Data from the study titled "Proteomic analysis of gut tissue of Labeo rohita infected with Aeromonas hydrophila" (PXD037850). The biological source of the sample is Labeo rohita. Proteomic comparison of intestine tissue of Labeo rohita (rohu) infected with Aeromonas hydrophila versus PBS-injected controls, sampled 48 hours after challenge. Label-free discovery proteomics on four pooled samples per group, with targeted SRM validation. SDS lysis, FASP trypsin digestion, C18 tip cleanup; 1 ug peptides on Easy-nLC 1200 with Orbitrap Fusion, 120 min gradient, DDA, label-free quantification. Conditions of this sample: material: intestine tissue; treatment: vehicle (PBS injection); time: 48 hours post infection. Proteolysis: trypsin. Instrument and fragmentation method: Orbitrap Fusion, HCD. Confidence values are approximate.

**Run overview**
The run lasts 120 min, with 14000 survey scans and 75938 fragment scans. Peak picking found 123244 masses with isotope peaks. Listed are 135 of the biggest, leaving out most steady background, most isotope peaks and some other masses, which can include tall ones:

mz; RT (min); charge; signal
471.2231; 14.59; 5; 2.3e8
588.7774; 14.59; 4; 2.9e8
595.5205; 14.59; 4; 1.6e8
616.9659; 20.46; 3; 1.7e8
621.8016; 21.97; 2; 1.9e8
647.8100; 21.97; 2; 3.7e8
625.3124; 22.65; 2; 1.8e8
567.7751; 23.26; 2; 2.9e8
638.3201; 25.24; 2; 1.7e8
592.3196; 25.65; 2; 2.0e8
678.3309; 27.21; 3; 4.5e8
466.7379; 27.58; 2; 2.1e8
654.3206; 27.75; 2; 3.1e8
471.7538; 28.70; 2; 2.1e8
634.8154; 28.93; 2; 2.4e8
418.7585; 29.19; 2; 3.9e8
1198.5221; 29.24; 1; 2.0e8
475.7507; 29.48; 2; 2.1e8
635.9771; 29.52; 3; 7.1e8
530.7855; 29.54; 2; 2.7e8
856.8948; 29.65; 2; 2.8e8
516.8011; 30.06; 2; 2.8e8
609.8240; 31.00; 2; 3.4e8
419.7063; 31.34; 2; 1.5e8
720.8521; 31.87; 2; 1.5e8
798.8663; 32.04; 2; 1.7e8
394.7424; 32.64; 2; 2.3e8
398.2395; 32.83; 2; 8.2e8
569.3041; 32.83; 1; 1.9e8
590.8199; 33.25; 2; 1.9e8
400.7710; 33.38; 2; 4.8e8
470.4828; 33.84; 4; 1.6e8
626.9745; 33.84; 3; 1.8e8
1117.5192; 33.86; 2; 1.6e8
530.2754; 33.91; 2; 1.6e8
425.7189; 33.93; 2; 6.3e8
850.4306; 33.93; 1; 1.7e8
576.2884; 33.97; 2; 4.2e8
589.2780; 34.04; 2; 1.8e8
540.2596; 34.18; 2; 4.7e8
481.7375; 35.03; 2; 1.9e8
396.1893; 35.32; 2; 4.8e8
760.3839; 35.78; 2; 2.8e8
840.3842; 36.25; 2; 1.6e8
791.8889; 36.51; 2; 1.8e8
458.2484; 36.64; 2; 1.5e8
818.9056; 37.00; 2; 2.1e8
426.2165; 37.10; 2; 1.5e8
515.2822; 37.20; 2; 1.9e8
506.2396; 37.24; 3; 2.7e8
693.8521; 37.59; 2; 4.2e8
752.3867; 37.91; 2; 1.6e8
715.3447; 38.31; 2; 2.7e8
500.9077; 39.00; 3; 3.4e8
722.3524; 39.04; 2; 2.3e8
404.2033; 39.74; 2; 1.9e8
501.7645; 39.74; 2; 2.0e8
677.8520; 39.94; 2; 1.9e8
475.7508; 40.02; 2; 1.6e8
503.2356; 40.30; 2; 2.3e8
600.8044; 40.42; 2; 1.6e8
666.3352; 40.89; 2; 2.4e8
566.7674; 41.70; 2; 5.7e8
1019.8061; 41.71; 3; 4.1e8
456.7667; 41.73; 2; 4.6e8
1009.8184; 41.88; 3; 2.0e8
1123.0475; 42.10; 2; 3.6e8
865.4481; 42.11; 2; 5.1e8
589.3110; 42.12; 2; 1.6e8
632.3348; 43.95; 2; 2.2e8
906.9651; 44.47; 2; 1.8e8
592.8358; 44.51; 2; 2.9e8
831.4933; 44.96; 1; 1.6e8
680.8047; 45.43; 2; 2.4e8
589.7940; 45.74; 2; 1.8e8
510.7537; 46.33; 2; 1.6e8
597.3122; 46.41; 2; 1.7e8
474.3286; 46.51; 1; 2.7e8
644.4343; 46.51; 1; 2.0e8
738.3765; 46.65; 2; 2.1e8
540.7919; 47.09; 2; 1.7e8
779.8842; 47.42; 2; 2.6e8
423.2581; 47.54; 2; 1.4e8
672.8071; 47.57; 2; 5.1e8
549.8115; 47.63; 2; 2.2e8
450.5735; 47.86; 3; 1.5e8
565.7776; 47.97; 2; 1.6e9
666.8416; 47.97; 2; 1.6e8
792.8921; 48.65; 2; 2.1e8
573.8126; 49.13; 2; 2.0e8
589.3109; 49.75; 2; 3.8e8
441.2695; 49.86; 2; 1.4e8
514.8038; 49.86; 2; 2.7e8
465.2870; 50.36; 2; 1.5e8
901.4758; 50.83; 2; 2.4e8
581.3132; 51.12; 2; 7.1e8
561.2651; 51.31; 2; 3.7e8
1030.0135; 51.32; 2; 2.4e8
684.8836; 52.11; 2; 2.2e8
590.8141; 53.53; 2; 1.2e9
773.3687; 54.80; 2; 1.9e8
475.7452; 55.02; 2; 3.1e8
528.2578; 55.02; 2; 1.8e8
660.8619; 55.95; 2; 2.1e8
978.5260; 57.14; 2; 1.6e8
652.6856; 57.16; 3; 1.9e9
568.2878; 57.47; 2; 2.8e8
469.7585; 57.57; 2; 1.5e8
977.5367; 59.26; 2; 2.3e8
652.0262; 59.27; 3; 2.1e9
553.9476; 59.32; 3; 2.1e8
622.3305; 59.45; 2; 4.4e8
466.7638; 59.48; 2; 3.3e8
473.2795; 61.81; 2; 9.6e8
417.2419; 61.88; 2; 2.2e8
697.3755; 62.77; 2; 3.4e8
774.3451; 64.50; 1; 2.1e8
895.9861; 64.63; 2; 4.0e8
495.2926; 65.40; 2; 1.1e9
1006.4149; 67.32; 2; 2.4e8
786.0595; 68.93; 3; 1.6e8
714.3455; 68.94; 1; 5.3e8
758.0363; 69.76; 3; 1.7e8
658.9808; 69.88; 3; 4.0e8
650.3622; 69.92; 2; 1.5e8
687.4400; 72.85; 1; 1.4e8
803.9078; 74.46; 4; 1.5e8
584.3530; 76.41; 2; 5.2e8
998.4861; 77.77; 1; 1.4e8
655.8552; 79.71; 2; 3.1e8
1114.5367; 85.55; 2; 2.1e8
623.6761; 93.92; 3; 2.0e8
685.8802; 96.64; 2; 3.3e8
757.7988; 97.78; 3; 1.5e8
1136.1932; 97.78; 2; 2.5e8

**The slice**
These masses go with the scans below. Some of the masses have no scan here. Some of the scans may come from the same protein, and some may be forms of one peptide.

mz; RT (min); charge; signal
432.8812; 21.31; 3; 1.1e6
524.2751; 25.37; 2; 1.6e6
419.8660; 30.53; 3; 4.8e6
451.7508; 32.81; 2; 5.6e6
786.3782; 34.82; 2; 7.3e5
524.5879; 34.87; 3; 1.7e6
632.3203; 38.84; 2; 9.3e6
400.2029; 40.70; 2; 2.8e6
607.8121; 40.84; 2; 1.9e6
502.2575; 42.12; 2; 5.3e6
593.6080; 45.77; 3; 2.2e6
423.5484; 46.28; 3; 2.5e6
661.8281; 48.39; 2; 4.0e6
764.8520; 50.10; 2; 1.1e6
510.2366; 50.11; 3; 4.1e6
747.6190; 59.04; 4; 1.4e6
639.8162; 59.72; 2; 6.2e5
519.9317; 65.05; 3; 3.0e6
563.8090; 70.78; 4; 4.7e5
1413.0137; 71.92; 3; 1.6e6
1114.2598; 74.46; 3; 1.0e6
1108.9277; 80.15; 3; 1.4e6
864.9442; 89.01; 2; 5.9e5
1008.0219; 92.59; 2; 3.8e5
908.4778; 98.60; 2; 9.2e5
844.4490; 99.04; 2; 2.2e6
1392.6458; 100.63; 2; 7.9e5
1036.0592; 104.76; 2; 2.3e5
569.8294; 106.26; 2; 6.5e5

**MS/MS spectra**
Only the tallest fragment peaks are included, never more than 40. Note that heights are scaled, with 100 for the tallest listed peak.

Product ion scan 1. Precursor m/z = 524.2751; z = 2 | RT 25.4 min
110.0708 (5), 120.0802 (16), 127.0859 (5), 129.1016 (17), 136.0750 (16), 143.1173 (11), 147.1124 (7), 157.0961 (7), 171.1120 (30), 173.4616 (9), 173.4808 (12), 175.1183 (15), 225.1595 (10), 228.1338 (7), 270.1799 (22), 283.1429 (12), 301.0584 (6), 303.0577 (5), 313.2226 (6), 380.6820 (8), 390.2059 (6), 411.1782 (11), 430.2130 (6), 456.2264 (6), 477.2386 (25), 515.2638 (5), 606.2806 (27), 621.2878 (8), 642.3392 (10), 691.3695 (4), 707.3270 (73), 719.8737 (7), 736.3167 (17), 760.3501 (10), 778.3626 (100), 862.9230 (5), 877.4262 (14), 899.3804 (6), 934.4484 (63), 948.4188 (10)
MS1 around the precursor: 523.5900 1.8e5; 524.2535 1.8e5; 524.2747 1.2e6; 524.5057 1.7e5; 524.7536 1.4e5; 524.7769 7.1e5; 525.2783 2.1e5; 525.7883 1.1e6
Explained peaks:
  175.12 y1
  390.21 y3
  477.24 y4
  606.28 y5
  707.33 y6
  778.36 y7
  877.43 y8
  934.45 y9
  171.11 b2
  270.18 b3
  760.35 y7-H2O
  380.68 y7-H2O++
  430.21 y8-H2O++
  143.12 a2
  515.26 prec-H2O++
  129.10 GV-CO internal
  157.10 GV internal
  228.13 GVA internal
Peptide: IGVATESSQR
Conf.: almost certain, 99%
Source protein: E3 ubiquitin-protein ligase TRIM39 (H4Q32_003086, A0ABQ8MPL8)

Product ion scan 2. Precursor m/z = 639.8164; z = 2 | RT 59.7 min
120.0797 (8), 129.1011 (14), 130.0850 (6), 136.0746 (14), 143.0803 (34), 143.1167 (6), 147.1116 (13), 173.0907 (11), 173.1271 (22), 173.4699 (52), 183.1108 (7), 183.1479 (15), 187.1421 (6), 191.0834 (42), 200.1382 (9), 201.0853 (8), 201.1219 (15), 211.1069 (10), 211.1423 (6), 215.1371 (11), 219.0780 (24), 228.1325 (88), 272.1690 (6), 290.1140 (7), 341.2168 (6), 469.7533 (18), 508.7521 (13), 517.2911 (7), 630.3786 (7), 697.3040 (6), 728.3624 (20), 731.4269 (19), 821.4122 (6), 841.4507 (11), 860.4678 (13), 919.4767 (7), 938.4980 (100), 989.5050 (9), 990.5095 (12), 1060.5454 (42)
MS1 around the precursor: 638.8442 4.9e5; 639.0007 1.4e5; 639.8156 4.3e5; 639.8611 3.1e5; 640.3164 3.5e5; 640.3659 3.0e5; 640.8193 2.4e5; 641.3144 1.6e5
Explained peaks:
  147.11 y1
  517.29 y5
  630.38 y6
  731.43 y7
  860.47 y8
  989.51 y9
  1060.55 y10
  219.08 b2
  290.11 b3
  129.10 y1-H2O
  130.09 y1-NH3
  191.08 a2
  990.51 y9 isotope
Peptide: SMAEETLDAAIK
Conf.: almost certain, 99%
Source protein: Glycerol-3-phosphate dehydrogenase, mitochondrial (ROHU_015544, A0A498NPC1)
Further peaks fit a co-eluting peptide: LNIPINEVNPR/2 at m/z 639.86, with b2 228.13, y2 272.17, b3 341.22, y6 728.36, y7 841.45, y8 938.50

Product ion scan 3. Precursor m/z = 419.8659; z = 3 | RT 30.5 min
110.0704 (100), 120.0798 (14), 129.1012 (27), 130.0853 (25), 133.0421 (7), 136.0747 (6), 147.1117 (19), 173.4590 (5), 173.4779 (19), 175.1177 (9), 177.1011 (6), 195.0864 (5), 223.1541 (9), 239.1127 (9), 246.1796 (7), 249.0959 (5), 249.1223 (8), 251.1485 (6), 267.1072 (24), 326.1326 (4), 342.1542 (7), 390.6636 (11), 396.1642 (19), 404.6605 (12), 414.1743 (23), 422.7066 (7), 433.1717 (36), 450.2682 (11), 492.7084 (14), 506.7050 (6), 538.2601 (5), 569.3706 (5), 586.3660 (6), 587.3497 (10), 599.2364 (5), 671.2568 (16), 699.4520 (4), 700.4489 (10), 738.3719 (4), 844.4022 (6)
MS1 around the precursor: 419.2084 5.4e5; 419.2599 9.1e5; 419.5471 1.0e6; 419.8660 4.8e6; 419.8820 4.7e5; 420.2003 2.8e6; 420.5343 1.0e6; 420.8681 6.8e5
Explained peaks:
  147.11 y1
  246.18 y2
  450.27 y4
  844.40 y7
  422.71 y7++
  267.11 b2
  414.17 b3
  671.26 b5
  404.66 b6++
  433.17 b7++
  506.71 b8++
  129.10 y1-H2O
  130.09 y1-NH3
  249.10 b2-H2O
  396.16 b3-H2O
  239.11 a2
  195.09 HG internal
  342.15 HGF internal
  599.24 PC[Carbamidomethyl]HGF internal
  110.07 immonium H
  120.08 immonium F
  133.04 immonium C(cam)
Peptide: HEFPC[Carbamidomethyl]HGFVK
Conf.: almost certain, 99%
Source protein: Alpha-2-HS-glycoprotein (H4Q32_000002, A0ABQ8LHC0)

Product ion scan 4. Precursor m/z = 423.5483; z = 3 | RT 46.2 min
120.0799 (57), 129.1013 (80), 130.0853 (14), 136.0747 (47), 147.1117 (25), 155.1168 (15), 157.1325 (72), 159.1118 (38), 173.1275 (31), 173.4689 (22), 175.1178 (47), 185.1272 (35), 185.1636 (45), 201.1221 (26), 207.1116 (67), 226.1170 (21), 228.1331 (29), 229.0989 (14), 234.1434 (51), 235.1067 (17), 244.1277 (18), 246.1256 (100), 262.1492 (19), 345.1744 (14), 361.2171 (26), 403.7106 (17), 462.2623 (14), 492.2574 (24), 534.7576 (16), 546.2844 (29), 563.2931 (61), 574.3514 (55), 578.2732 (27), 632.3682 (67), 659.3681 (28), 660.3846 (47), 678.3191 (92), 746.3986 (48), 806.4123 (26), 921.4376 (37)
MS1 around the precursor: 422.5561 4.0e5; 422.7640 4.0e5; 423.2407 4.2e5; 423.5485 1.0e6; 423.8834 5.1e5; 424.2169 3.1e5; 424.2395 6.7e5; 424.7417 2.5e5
Explained peaks:
  175.12 y1
  262.15 y2
  361.22 y3
  492.26 y4
  563.29 y5
  678.32 y6
  806.41 y7
  403.71 y7++
  921.44 y8
  534.76 y9++
  578.27 y10++
  201.12 b2
  173.13 a2
  120.08 immonium F
Peptide: LSFDKDAMVSR
Conf.: almost certain, 99%
Source protein: Transaldolase (H4Q32_014127, A0ABQ8LT06)

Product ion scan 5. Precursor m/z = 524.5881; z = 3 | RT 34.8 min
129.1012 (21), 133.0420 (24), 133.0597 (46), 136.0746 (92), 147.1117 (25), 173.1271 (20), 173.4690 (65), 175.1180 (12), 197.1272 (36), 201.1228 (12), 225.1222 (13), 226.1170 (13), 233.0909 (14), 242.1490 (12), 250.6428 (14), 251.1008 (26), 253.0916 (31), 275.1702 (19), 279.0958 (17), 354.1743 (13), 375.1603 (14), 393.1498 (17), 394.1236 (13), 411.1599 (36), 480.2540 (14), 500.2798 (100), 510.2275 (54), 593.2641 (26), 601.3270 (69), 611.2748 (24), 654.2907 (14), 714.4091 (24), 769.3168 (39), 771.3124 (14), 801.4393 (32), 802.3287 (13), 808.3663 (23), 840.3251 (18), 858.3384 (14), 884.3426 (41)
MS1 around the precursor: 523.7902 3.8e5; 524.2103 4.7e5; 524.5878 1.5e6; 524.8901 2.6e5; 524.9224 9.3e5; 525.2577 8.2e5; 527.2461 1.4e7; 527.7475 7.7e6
Explained peaks:
  147.11 y1
  275.17 y3
  500.28 y5
  250.64 y5++
  601.33 y6
  714.41 y7
  801.44 y8
  253.09 b2
  411.16 b4
  510.23 b5
  611.27 b6
  771.31 b7
  858.34 b8
  129.10 y1-H2O
  201.12 y2-NH3
  393.15 b4-H2O
  593.26 b6-H2O
  840.33 b8-H2O
  226.12 PQ internal
  354.17 PQGA internal
  133.04 immonium C(cam)
Peptide: DHSAVTC[Carbamidomethyl]SLTPQGAK
Conf.: almost certain, 99%
Source protein: Transaldolase (H4Q32_014127, A0ABQ8LT06)

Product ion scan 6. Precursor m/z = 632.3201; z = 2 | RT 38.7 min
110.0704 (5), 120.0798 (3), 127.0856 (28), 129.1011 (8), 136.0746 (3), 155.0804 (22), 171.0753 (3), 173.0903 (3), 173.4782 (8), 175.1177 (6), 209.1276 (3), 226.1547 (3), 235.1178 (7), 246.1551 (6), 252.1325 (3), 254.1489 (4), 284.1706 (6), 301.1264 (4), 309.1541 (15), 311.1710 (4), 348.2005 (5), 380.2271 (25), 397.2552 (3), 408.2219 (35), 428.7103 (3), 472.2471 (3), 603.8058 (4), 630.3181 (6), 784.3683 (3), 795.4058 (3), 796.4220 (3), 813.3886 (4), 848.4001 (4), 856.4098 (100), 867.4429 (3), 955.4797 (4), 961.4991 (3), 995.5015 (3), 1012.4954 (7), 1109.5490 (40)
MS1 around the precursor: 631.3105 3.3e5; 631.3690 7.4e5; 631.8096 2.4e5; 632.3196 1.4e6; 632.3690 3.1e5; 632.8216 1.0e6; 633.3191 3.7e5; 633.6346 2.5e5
Explained peaks:
  175.12 y1
  246.16 y2
  472.25 y4
  630.32 y6
  856.41 y8
  428.71 y8++
  955.48 y9
  1012.50 y10
  1109.55 y11
  603.81 y12++
  155.08 b2
  252.13 b3
  309.15 b4
  408.22 b5
  127.09 a2
  380.23 a5
  254.15 PGV internal
Peptide: GPPGVPESAPEAR
Conf.: almost certain, 99%
Source protein: Alpha-2-HS-glycoprotein (H4Q32_000002, A0ABQ8LHC0)

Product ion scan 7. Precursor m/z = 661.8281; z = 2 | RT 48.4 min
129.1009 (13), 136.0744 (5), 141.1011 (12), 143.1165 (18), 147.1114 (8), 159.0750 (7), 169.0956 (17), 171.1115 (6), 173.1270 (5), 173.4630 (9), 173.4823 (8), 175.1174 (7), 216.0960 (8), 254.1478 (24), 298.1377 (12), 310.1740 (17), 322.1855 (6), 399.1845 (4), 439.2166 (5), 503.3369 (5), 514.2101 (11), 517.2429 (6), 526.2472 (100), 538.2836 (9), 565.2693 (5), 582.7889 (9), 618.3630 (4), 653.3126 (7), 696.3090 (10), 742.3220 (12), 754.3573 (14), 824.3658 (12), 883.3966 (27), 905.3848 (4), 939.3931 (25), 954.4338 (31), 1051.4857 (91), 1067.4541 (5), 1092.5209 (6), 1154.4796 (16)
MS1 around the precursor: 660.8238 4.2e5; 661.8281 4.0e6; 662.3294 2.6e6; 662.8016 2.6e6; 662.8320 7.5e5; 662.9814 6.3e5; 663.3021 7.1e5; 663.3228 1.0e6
Explained peaks:
  147.11 y1
  310.17 y2
  439.22 y3
  538.28 y4
  653.31 y5
  754.36 y6
  883.40 y7
  954.43 y8
  1051.49 y9
  526.25 y9++
  582.79 y10++
  159.08 b2
  129.10 y1-H2O
  517.24 y9-H2O++
  254.15 b3-H2O
  141.10 PA-CO internal
  169.10 PA internal
  298.14 PAE internal
  399.18 PAET internal
  514.21 PAETD internal
  136.07 immonium Y
Peptide: ASLPAETDVEYK
Conf.: almost certain, 99%
Source protein: Alpha-2-HS-glycoprotein (H4Q32_000002, A0ABQ8LHC0)

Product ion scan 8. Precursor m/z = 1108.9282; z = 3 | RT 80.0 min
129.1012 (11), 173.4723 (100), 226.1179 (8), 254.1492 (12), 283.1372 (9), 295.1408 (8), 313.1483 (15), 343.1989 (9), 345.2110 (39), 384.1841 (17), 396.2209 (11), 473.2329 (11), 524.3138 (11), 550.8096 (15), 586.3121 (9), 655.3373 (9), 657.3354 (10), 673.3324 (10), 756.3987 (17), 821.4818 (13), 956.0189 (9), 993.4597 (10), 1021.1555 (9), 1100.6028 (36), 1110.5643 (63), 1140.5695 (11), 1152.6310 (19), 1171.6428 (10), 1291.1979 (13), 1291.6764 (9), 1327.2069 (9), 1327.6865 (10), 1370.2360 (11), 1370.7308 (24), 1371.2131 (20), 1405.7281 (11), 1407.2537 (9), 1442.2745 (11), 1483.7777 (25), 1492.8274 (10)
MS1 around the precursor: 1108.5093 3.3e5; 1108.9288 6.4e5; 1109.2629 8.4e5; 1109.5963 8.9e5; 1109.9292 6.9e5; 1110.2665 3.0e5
Explained peaks:
  345.21 y3
  1100.60 y10
  550.81 y10++
  1171.64 y11
  1483.78 y14
  1152.63 y22++
  1291.20 y24++
  1370.24 y26++
  343.20 b4
  586.31 b7
  1405.73 b28++
  129.10 y1-H2O
  254.15 b3-H2O
  655.34 b8-H2O
  283.14 PQG internal
  295.14 PSQ-H2O internal
  313.15 PSQ internal
  384.18 PSQA internal
  396.22 PQGL internal
  524.31 PQGLK internal
  657.34 PPMIFA internal
  1370.73 y26++ isotope
Peptide: LTGATAASAYNPQGLKPTVPSQAPPMIFAVPTK
Conf.: highly likely, 90%
Source protein: Cytochrome c oxidase subunit 7A-related protein, mitochondrial (H4Q32_008940, A0ABQ8M4U1)

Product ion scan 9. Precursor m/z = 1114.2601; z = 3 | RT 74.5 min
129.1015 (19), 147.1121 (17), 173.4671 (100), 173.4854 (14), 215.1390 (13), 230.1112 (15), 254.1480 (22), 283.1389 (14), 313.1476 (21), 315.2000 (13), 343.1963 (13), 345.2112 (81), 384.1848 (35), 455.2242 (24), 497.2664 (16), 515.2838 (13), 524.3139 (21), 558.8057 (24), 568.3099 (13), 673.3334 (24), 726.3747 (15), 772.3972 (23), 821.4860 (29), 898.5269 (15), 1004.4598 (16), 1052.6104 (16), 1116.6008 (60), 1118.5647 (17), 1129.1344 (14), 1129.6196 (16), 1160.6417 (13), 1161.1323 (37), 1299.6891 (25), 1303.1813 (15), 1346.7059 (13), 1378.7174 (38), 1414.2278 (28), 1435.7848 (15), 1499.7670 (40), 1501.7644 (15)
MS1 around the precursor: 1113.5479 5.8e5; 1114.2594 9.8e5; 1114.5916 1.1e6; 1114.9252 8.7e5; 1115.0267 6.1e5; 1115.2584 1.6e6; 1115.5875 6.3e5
Compared with scan 8, the neutral mass is about 16.00 Da heavier. Recurring here: scan 8's b4 and y3. Moved by the same mass, divided by the ion's charge: that scan's y10 to 1116.60, y10++ to 558.81, y14 to 1499.77, y22++ to 1160.64.
Explained peaks:
  147.11 y1
  345.21 y3
  1116.60 y10
  558.81 y10++
  1499.77 y14
  1160.64 y22++
  215.14 b2
  343.20 b4
  515.28 b6
  1118.56 b12
  129.10 y1-H2O
  1052.61 y10-CH4SO
  1435.78 y14-CH4SO
  254.15 b3-H2O
  497.27 b6-H2O
  568.31 b7-H2O
  726.37 b9-H2O
  1004.46 b11-NH3
  315.20 a4
  230.11 TGA internal
  283.14 PQG internal
  313.15 PSQ internal
  384.18 PSQA internal
  524.31 PQGLK internal
  673.33 PPM[Oxidation]IFA internal
Peptide: LTGATAASAYNPQGLKPTVPSQAPPM[Oxidation]IFAVPTK
Conf.: highly likely, 90%
Source protein: Cytochrome c oxidase subunit 7A-related protein, mitochondrial (H4Q32_008940, A0ABQ8M4U1)

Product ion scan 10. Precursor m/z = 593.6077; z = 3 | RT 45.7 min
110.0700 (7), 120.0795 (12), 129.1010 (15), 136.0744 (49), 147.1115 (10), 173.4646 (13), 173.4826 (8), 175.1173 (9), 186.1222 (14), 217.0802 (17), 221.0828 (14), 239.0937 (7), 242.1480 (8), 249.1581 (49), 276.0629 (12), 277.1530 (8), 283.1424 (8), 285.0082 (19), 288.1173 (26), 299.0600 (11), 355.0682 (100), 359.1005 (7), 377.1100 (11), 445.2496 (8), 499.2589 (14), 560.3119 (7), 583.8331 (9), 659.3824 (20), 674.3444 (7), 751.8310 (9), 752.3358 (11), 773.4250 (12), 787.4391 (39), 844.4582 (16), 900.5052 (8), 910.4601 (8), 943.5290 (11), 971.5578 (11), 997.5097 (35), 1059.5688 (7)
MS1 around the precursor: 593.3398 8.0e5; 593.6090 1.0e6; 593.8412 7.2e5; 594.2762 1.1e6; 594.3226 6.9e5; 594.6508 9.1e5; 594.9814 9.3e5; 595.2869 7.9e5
Explained peaks:
  147.11 y1
  997.51 y9
  499.26 y9++
  751.83 y13++
  277.15 b2
  129.10 y1-H2O
  249.16 a2
  359.10 C[Carbamidomethyl]DT-H2O internal
  377.11 C[Carbamidomethyl]DT internal
  110.07 immonium H
  136.07 immonium Y
  752.34 y13++ isotope
Peptide: YIC[Carbamidomethyl]DTEPGSHEMLVK
Conf.: about even, 60%
Source protein: Alpha-2-HS-glycoprotein (H4Q32_000002, A0ABQ8LHC0), if the peptide is right
Further peaks fit a co-eluting peptide: QLVAGGVAGAVSR/2 at m/z 592.84, with y1 175.12, b2 242.15, y6 560.31, y7 659.38, y9 773.43, y10 844.46, y11 943.53

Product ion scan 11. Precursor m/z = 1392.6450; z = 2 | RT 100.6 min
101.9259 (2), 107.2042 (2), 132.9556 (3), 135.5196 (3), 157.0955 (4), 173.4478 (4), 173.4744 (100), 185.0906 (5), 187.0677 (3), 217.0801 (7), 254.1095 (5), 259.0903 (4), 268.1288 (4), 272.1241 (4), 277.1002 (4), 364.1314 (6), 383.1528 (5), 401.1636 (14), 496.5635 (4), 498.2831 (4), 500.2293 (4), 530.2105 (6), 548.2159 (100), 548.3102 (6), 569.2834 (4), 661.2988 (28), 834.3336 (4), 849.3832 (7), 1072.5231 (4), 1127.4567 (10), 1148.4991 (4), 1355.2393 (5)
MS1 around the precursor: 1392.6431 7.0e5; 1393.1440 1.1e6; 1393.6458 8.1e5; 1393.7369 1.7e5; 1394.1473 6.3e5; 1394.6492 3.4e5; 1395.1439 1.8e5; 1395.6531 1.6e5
Explained peaks:
  277.10 y2
  364.13 y3
  548.22 y5
  661.30 y6
  500.23 b5
  259.09 y2-H2O
  530.21 y5-H2O
  157.10 PS-CO internal
  185.09 PS internal
  187.07 EG internal
  217.08 SE internal
  401.16 DPST internal
Peptide: EAEGLPLMTENYYDPSTIVLPSSEE
Conf.: about even, 60%
Source protein: NADH dehydrogenase [ubiquinone] 1 beta subcomplex subunit 11, mitochondrial (H4Q32_007533, A0ABQ8MGS5), if the peptide is right

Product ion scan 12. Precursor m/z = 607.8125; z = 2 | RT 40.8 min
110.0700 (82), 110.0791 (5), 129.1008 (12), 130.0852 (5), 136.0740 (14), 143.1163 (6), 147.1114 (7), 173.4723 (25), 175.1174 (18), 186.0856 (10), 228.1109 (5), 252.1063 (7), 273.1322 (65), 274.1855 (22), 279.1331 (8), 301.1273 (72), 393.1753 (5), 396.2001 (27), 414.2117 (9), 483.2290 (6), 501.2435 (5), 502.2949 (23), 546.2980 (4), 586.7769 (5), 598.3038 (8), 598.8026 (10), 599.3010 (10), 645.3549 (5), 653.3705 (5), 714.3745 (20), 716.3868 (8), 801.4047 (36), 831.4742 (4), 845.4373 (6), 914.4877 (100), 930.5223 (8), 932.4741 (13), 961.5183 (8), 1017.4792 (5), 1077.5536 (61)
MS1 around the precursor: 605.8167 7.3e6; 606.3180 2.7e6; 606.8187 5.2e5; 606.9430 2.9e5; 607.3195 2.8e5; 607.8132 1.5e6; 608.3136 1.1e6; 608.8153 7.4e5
Explained peaks:
  175.12 y1
  274.19 y2
  502.29 y4
  714.37 y6
  801.40 y7
  914.49 y8
  1077.55 y9
  301.13 b2
  414.21 b3
  501.24 b4
  396.20 b3-H2O
  483.23 b4-H2O
  273.13 a2
  598.80 prec-H2O++
  599.30 prec-NH3++
  110.07 immonium H
  136.07 immonium Y
Peptide: HYLSPDVEVR
Conf.: almost certain, 99%
Source protein: Glycerol-3-phosphate dehydrogenase, mitochondrial (ROHU_015544, A0A498NPC1)

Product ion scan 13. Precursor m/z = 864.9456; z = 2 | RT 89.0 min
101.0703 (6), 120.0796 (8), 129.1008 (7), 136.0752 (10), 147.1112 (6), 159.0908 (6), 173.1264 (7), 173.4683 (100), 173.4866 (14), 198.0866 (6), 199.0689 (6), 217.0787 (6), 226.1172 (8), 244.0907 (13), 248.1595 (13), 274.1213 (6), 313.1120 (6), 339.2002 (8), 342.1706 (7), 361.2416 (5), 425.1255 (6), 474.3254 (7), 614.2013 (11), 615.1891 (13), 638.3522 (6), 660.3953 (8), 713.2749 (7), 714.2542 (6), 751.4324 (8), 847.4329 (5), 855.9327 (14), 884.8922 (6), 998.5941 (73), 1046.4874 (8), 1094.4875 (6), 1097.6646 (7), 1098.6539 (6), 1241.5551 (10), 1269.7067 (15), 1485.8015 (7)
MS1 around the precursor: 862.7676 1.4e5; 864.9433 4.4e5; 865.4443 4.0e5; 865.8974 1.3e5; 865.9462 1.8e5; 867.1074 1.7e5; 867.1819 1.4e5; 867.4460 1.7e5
Explained peaks:
  147.11 y1
  248.16 y2
  361.24 y3
  474.33 y4
  660.40 y5
  998.59 y8
  1097.66 y9
  1269.71 y11
  1485.80 y13
  244.09 b2
  129.10 y1-H2O
  313.11 b3-H2O
  614.20 b6-H2O
  615.19 b6-NH3
  713.27 b7-H2O
  714.25 b7-NH3
  101.07 a1
  855.93 prec-H2O++
  199.07 SE-H2O internal
  217.08 SE internal
  226.12 PQ internal
  339.20 PQL internal
  159.09 immonium W
Peptide: QDSEGDVPQLWLLTK
Conf.: almost certain, 99%
Source protein: E3 ubiquitin-protein ligase TRIM39 (H4Q32_003086, A0ABQ8MPL8)

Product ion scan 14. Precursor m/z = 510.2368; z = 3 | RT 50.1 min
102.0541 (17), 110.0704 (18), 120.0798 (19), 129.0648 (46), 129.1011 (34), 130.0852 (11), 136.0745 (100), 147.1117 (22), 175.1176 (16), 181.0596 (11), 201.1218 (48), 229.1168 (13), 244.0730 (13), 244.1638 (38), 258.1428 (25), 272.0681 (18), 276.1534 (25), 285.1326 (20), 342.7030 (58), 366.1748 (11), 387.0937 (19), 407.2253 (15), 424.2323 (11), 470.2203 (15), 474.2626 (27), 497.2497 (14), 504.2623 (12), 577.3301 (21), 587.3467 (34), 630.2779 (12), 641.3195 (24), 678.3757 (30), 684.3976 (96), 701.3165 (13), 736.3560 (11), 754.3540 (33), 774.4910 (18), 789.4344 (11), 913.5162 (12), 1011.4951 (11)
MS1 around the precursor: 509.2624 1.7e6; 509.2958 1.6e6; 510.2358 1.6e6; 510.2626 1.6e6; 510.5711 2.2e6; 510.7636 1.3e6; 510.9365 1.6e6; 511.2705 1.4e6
Explained peaks:
  147.11 y1
  276.15 y2
  504.26 y4
  641.32 y5
  1011.50 y8
  129.10 y1-H2O
  130.09 y1-NH3
  258.14 y2-H2O
  497.25 y8-H2O++
  272.07 b2-H2O
  387.09 b3-H2O
  102.05 a1
  366.17 HLD internal
  110.07 immonium H
Peptide: EC[Carbamidomethyl]DLEQIHLDEK
Conf.: highly likely, 90%
Source protein: Transaldolase (H4Q32_014127, A0ABQ8LT06)

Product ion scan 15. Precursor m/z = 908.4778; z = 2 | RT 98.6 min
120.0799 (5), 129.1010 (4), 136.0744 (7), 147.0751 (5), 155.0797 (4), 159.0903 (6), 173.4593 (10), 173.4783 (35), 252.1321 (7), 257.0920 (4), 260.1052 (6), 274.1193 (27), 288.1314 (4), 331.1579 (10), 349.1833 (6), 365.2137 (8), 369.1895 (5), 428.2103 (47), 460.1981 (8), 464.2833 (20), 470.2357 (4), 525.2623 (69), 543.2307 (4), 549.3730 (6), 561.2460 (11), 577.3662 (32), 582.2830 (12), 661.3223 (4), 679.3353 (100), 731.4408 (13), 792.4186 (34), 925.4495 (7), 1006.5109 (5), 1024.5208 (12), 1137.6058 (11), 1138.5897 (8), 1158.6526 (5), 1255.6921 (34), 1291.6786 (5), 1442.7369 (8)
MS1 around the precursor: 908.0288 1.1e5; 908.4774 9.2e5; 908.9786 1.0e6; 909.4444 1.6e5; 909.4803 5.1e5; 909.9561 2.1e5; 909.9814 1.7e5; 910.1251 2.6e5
Explained peaks:
  147.08 y1
  331.16 y3
  428.21 y4
  525.26 y5
  582.28 y6
  679.34 y7
  792.42 y8
  1158.65 y12
  1255.69 y13
  274.12 b2
  460.20 b3
  561.25 b4
  925.45 b8
  1024.52 b9
  1137.61 b10
  1291.68 b12
  661.32 y7-H2O
  543.23 b4-H2O
  1006.51 b9-H2O
  155.08 PG internal
  252.13 PPG internal
  288.13 WT internal
  349.18 PGPP internal
  365.21 PPGL internal
  464.28 PPGLV internal
  577.37 PPGLVL internal
  159.09 immonium W
Peptide: LC[Carbamidomethyl]WTPPGLVLPGPPPSQ
Conf.: almost certain, 99%
Source protein: Alpha-2-HS-glycoprotein (H4Q32_000002, A0ABQ8LHC0)

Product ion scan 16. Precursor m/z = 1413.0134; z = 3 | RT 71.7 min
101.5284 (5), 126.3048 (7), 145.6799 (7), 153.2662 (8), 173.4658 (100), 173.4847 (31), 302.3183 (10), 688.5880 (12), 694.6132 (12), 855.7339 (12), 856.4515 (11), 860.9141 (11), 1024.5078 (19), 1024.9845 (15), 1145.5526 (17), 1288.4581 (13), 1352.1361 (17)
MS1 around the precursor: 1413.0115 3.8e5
Explained peaks: no ion series assigned
Peptide: no peptide assigned

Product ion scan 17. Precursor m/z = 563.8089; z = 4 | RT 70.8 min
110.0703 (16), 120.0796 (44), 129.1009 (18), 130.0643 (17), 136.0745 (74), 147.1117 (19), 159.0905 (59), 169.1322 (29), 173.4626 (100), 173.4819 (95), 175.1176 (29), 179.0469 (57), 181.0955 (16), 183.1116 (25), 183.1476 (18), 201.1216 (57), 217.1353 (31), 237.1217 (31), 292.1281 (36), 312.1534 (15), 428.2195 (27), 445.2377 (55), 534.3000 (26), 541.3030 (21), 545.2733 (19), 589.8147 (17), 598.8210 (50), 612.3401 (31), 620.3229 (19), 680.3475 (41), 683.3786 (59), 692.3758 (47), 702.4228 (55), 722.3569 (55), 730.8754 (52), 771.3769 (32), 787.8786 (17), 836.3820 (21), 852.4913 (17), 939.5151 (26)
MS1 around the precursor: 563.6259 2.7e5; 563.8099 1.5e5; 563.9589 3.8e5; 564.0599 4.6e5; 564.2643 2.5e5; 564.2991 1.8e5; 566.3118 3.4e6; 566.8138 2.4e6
Explained peaks:
  147.11 y1
  445.24 y4
  692.38 y13++
  428.22 b4
  541.30 b5
  612.34 b6
  683.38 b7
  129.10 y1-H2O
  159.09 immonium W
Peptide: RGDVLAAWSGIRPLVTDPNSK
Conf.: highly likely, 90%
Source protein: Glycerol-3-phosphate dehydrogenase, mitochondrial (ROHU_015544, A0A498NPC1)

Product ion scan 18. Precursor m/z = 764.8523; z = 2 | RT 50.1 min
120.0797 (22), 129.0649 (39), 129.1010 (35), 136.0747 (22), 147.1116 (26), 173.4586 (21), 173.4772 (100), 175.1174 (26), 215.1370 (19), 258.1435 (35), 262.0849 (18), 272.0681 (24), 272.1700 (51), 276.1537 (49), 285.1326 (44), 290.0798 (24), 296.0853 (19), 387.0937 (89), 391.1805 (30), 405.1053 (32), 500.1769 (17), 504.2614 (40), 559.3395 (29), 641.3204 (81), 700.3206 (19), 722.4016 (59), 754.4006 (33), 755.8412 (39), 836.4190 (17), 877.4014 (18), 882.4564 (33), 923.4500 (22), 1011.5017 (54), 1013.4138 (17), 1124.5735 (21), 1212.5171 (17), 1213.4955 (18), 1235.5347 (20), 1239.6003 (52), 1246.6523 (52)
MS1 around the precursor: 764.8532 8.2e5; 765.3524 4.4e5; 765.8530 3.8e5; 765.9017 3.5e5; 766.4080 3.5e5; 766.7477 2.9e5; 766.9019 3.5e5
Same neutral mass as scan 14, at another charge and at about the same time. Shared peaks include scan 14's y1, y2, y4, y5 and y8.
Explained peaks:
  147.11 y1
  276.15 y2
  391.18 y3
  504.26 y4
  641.32 y5
  754.40 y6
  882.46 y7
  1011.50 y8
  1124.57 y9
  1239.60 y10
  700.32 y11++
  290.08 b2
  405.11 b3
  129.10 y1-H2O
  258.14 y2-H2O
  272.07 b2-H2O
  387.09 b3-H2O
  500.18 b4-H2O
  1235.53 b10-H2O
  262.08 a2
  755.84 prec-H2O++
Peptide: EC[Carbamidomethyl]DLEQIHLDEK
Conf.: almost certain, 99%
Source protein: Transaldolase (H4Q32_014127, A0ABQ8LT06)

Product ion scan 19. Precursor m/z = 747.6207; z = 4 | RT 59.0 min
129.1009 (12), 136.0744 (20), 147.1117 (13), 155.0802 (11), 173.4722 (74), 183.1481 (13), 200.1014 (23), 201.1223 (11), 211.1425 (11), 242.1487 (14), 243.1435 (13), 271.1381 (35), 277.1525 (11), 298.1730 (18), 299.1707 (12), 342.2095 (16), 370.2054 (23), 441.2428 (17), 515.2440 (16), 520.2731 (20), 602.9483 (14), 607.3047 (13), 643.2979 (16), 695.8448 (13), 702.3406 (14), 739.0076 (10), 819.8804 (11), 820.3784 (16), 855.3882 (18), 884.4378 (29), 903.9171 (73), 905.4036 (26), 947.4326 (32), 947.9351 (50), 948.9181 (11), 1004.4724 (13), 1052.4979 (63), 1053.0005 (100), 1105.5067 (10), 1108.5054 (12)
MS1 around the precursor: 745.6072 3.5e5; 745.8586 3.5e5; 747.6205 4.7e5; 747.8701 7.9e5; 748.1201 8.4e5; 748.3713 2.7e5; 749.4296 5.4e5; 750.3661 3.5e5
Explained peaks:
  147.11 y1
  520.27 y4
  607.30 y5
  819.88 y15++
  855.39 y16++
  903.92 y17++
  602.95 y17+++
  947.43 y18++
  1052.50 y20++
  200.10 b3
  271.14 b4
  370.21 b5
  441.24 b6
  643.30 b8
  884.44 b10
  129.10 y1-H2O
  243.14 a4
  342.21 a5
  183.15 PL-CO internal
  201.12 LS internal
  211.14 PL internal
  242.15 LQ internal
  298.17 PLS internal
  299.17 GAAV internal
  820.38 y15++ isotope
  947.94 y18++ isotope
  1053.00 y20++ isotope
Peptide: AGAAVASDLQPLSPAAQDSHGHAEVSPFEK
Conf.: highly likely, 90%
Source protein: NADH dehydrogenase [ubiquinone] 1 beta subcomplex subunit 11, mitochondrial (H4Q32_007533, A0ABQ8MGS5)

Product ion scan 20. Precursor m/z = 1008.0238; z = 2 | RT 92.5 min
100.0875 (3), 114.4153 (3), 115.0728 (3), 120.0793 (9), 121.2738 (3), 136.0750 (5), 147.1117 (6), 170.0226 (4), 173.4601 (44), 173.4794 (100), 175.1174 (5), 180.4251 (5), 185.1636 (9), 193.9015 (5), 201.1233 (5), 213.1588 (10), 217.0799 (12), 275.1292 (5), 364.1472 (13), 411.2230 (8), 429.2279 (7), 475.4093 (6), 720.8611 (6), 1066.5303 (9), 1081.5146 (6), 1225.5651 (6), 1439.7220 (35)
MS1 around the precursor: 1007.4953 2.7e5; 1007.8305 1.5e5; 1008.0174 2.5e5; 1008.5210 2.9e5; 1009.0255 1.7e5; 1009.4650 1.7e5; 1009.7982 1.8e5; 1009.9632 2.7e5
Explained peaks:
  147.11 y1
  1066.53 y9
  1439.72 y12
  213.16 b2
  429.23 b4
  411.22 b4-H2O
  185.16 a2
  364.15 SEF internal
  120.08 immonium F
  136.08 immonium Y
Peptide: LVSEFPYIESEVQYAIK
Conf.: highly likely, 90%
Source protein: Glycerol-3-phosphate dehydrogenase, mitochondrial (ROHU_015544, A0A498NPC1)

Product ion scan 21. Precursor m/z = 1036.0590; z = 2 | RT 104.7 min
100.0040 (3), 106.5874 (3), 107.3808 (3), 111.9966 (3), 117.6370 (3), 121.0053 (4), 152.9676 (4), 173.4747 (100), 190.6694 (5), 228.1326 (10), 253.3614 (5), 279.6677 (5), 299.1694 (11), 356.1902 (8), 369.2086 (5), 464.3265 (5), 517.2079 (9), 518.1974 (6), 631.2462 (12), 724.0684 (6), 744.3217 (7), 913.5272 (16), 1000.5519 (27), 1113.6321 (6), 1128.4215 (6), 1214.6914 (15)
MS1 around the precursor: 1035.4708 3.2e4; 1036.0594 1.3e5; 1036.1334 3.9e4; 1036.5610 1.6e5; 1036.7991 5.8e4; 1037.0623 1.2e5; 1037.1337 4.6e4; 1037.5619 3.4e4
Explained peaks:
  913.53 y9
  1000.55 y10
  1214.69 y12
  228.13 b2
  299.17 b3
  356.19 b4
  631.25 b6
  744.32 b7
Peptide: [Carbamyl]-ALAGC[Carbamidomethyl]DLLTISPGLLGELSK
Conf.: about even, 40%
Source protein: Transaldolase (H4Q32_014127, A0ABQ8LT06), if the peptide is right

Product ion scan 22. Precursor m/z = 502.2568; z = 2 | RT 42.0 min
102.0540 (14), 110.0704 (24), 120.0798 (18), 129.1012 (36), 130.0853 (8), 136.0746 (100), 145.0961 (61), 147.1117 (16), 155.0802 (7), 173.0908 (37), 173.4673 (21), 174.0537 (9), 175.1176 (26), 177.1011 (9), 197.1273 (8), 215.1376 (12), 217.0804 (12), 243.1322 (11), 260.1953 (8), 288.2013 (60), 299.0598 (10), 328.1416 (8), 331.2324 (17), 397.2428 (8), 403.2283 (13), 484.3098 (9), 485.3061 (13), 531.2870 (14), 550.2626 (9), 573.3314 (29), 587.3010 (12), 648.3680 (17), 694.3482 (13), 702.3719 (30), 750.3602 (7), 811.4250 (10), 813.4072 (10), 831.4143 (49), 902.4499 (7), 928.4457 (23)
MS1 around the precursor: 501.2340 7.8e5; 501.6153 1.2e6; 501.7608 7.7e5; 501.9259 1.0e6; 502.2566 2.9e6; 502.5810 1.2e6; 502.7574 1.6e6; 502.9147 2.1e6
Explained peaks:
  175.12 y1
  288.20 y2
  403.23 y3
  573.33 y5
  702.37 y6
  831.41 y7
  902.45 y8
  173.09 b2
  813.41 y7-H2O
  155.08 b2-H2O
  145.10 a2
  102.05 immonium E
Peptide: TAEEGLDLR
Conf.: almost certain, 99%
Source protein: Glycerol-3-phosphate dehydrogenase, mitochondrial (ROHU_015544, A0A498NPC1)

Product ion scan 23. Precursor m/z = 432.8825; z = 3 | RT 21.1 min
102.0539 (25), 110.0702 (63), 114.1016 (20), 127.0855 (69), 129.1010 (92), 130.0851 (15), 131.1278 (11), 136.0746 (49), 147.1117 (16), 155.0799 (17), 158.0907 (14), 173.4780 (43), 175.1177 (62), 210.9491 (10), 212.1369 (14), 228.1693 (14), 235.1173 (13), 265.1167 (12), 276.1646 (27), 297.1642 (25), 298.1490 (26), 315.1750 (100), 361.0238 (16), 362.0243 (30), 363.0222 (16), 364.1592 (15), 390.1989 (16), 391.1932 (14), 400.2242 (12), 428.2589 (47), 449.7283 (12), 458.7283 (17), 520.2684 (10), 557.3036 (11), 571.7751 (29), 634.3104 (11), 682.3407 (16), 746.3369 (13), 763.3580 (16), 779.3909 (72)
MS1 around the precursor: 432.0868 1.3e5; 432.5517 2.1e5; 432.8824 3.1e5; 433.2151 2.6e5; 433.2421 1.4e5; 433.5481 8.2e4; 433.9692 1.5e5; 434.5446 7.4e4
Explained peaks:
  175.12 y1
  682.34 y5
  779.39 y6
  390.20 y6++
  458.73 y7++
  571.78 y9++
  155.08 b2
  158.09 y1-NH3
  127.09 a2
  364.16 PEH internal
  102.05 immonium E
  110.07 immonium H
Peptide: GPPEHPHLC[Carbamidomethyl]PR
Conf.: highly likely, 95%
Source protein: Alpha-2-HS-glycoprotein (H4Q32_000002, A0ABQ8LHC0)

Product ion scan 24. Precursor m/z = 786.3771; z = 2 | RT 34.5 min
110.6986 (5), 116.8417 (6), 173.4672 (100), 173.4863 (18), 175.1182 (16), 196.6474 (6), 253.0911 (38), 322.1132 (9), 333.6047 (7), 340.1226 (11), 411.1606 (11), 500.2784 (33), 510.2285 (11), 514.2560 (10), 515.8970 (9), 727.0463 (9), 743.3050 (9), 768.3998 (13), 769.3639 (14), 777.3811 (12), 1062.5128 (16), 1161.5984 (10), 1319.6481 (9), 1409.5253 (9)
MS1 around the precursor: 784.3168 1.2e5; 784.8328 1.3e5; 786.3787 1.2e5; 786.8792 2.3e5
The same neutral mass as scan 5, in a different charge state and at about the same time. Shared peaks include scan 5's b2, b4, b5 and y5.
Explained peaks:
  500.28 y5
  1062.51 y10
  1161.60 y11
  1319.65 y13
  253.09 b2
  340.12 b3
  411.16 b4
  510.23 b5
  322.11 b3-H2O
  777.38 prec-H2O++
Peptide: DHSAVTC[Carbamidomethyl]SLTPQGAK
Conf.: highly likely, 90%
Source protein: Transaldolase (H4Q32_014127, A0ABQ8LT06)

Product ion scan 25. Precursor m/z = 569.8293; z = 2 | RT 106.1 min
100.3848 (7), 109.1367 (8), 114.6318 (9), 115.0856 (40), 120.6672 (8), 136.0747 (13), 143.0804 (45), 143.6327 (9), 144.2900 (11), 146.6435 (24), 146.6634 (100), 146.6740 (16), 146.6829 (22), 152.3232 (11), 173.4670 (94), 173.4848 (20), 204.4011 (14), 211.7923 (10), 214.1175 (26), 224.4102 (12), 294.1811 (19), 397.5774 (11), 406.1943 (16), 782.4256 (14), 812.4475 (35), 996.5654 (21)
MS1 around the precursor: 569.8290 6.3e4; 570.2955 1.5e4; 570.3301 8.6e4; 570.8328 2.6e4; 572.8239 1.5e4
Explained peaks: no ion series assigned
Peptide: no confident match

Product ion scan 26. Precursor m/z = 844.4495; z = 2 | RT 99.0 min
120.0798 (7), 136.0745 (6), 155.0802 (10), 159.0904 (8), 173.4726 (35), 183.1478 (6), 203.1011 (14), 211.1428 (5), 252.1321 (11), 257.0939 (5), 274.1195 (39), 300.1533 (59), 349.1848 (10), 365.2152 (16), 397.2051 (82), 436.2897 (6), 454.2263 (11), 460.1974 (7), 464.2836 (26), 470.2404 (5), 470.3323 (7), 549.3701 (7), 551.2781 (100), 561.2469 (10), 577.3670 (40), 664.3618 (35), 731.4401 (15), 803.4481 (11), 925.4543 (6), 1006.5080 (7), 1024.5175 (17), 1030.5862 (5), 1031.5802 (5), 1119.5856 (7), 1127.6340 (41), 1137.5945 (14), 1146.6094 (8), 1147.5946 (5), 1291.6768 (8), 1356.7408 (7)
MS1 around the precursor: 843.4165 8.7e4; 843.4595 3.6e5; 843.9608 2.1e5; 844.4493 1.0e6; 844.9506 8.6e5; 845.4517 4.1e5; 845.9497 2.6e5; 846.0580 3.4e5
Against scan 15, the neutral mass is about 128.06 Da lighter. Recurring here: scan 15's b2, b3, b4, b8, b9, b10 and b12. Moved by the same mass: scan 15's y3 to 203.10 (y2 here), y4 to 300.15 (y3 here), y5 to 397.21 (y4 here), y6 to 454.23 (y5 here), y7 to 551.28 (y6 here).
Explained peaks:
  203.10 y2
  300.15 y3
  397.21 y4
  454.23 y5
  551.28 y6
  664.36 y7
  1030.59 y11
  1127.63 y12
  274.12 b2
  460.20 b3
  561.25 b4
  925.45 b8
  1024.52 b9
  1137.59 b10
  1291.68 b12
  1006.51 b9-H2O
  1119.59 b10-H2O
  155.08 PG internal
  183.15 LP-CO internal
  211.14 LP internal
  252.13 PPG internal
  349.18 PGPP internal
  365.22 PPGL internal
  464.28 PPGLV internal
  577.37 PPGLVL internal
  159.09 immonium W
Peptide: LC[Carbamidomethyl]WTPPGLVLPGPPPS
Conf.: almost certain, 99%
Source protein: Alpha-2-HS-glycoprotein (H4Q32_000002, A0ABQ8LHC0)

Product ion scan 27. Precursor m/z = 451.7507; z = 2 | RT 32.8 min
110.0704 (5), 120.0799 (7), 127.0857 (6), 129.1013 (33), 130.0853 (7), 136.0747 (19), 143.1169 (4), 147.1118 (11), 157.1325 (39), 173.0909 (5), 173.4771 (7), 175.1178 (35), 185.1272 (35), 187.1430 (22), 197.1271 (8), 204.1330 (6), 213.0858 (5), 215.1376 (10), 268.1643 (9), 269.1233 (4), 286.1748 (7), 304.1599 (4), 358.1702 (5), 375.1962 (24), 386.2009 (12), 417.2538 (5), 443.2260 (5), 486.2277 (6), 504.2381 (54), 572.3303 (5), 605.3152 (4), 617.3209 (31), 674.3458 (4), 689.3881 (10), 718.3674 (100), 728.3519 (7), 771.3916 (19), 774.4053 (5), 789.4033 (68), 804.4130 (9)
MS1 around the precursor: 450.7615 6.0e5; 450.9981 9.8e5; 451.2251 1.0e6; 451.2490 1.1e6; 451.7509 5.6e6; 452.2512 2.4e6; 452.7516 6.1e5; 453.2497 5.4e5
Explained peaks:
  175.12 y1
  304.16 y2
  375.20 y3
  504.24 y4
  617.32 y5
  718.37 y6
  789.40 y7
  185.13 b2
  286.17 b3
  358.17 y3-NH3
  486.23 y4-H2O
  771.39 y7-H2O
  386.20 y7-H2O++
  268.16 b3-H2O
  157.13 a2
  173.09 AT internal
  187.14 TL-CO internal
  197.13 TL-H2O internal
  215.14 TL internal
Peptide: IATLEAER
Conf.: almost certain, 99%
Source protein: Alpha-2-HS-glycoprotein (H4Q32_000002, A0ABQ8LHC0)

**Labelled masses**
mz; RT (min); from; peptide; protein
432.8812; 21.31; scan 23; GPPEHPHLC[Carbamidomethyl]PR; Alpha-2-HS-glycoprotein (A0ABQ8LHC0)
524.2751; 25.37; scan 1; IGVATESSQR; E3 ubiquitin-protein ligase TRIM39 (A0ABQ8MPL8)
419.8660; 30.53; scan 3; HEFPC[Carbamidomethyl]HGFVK; Alpha-2-HS-glycoprotein (A0ABQ8LHC0)
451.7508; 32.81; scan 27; IATLEAER; Alpha-2-HS-glycoprotein (A0ABQ8LHC0)
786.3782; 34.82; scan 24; DHSAVTC[Carbamidomethyl]SLTPQGAK; Transaldolase (A0ABQ8LT06)
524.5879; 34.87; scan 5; DHSAVTC[Carbamidomethyl]SLTPQGAK; Transaldolase (A0ABQ8LT06)
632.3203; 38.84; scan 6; GPPGVPESAPEAR; Alpha-2-HS-glycoprotein (A0ABQ8LHC0)
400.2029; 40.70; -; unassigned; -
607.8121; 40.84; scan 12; HYLSPDVEVR; Glycerol-3-phosphate dehydrogenase, mitochondrial (A0A498NPC1)
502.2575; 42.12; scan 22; TAEEGLDLR; Glycerol-3-phosphate dehydrogenase, mitochondrial (A0A498NPC1)
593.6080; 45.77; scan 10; YIC[Carbamidomethyl]DTEPGSHEMLVK (uncertain); Alpha-2-HS-glycoprotein (A0ABQ8LHC0), if the peptide is right
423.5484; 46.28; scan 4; LSFDKDAMVSR; Transaldolase (A0ABQ8LT06)
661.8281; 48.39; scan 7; ASLPAETDVEYK; Alpha-2-HS-glycoprotein (A0ABQ8LHC0)
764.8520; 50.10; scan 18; EC[Carbamidomethyl]DLEQIHLDEK; Transaldolase (A0ABQ8LT06)
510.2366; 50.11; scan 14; EC[Carbamidomethyl]DLEQIHLDEK; Transaldolase (A0ABQ8LT06)
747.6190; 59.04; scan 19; AGAAVASDLQPLSPAAQDSHGHAEVSPFEK; NADH dehydrogenase [ubiquinone] 1 beta subcomplex subunit 11, mitochondrial (A0ABQ8MGS5)
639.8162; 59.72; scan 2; SMAEETLDAAIK; Glycerol-3-phosphate dehydrogenase, mitochondrial (A0A498NPC1)
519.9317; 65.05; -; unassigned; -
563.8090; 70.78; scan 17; RGDVLAAWSGIRPLVTDPNSK; Glycerol-3-phosphate dehydrogenase, mitochondrial (A0A498NPC1)
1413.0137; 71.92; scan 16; unassigned; -
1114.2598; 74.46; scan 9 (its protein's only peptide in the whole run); LTGATAASAYNPQGLKPTVPSQAPPM[Oxidation]IFAVPTK; Cytochrome c oxidase subunit 7A-related protein, mitochondrial (A0ABQ8M4U1) (rests on one peptide)
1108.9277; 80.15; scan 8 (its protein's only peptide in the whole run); LTGATAASAYNPQGLKPTVPSQAPPMIFAVPTK; Cytochrome c oxidase subunit 7A-related protein, mitochondrial (A0ABQ8M4U1) (rests on one peptide)
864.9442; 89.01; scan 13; QDSEGDVPQLWLLTK; E3 ubiquitin-protein ligase TRIM39 (A0ABQ8MPL8)
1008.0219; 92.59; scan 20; LVSEFPYIESEVQYAIK; Glycerol-3-phosphate dehydrogenase, mitochondrial (A0A498NPC1)
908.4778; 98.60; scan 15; LC[Carbamidomethyl]WTPPGLVLPGPPPSQ; Alpha-2-HS-glycoprotein (A0ABQ8LHC0)
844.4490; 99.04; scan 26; LC[Carbamidomethyl]WTPPGLVLPGPPPS; Alpha-2-HS-glycoprotein (A0ABQ8LHC0)
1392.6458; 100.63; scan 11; EAEGLPLMTENYYDPSTIVLPSSEE (uncertain); NADH dehydrogenase [ubiquinone] 1 beta subcomplex subunit 11, mitochondrial (A0ABQ8MGS5), if the peptide is right
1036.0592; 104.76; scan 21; [Carbamyl]-ALAGC[Carbamidomethyl]DLLTISPGLLGELSK (only a guess); Transaldolase (A0ABQ8LT06), if the peptide is right
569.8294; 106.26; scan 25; unassigned; -

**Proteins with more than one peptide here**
- Scans 1 and 13: 2 peptides of E3 ubiquitin-protein ligase TRIM39 (H4Q32_003086, A0ABQ8MPL8). These scans cover residues 199-213 and 307-316 of its 423 residues.
- Scans 2, 12, 17, 20 and 22: 5 peptides of Glycerol-3-phosphate dehydrogenase, mitochondrial (ROHU_015544, A0A498NPC1). These scans cover residues 325-355, 386-397, 470-486 and 651-659 of its 671 residues.
- Scans 3, 6, 7, 15, 23, 26 and 27: 7 peptides of Alpha-2-HS-glycoprotein (H4Q32_000002, A0ABQ8LHC0). These scans cover residues 20-31, 39-46, 378-411 and 427-443 of its 443 residues. Scan 10 may belong here too.
- Scans 4, 5, 14, 18 and 24: 3 peptides of Transaldolase (H4Q32_014127, A0ABQ8LT06). These scans cover residues 111-121 and 293-319 of its 364 residues. Scan 21 may belong here too.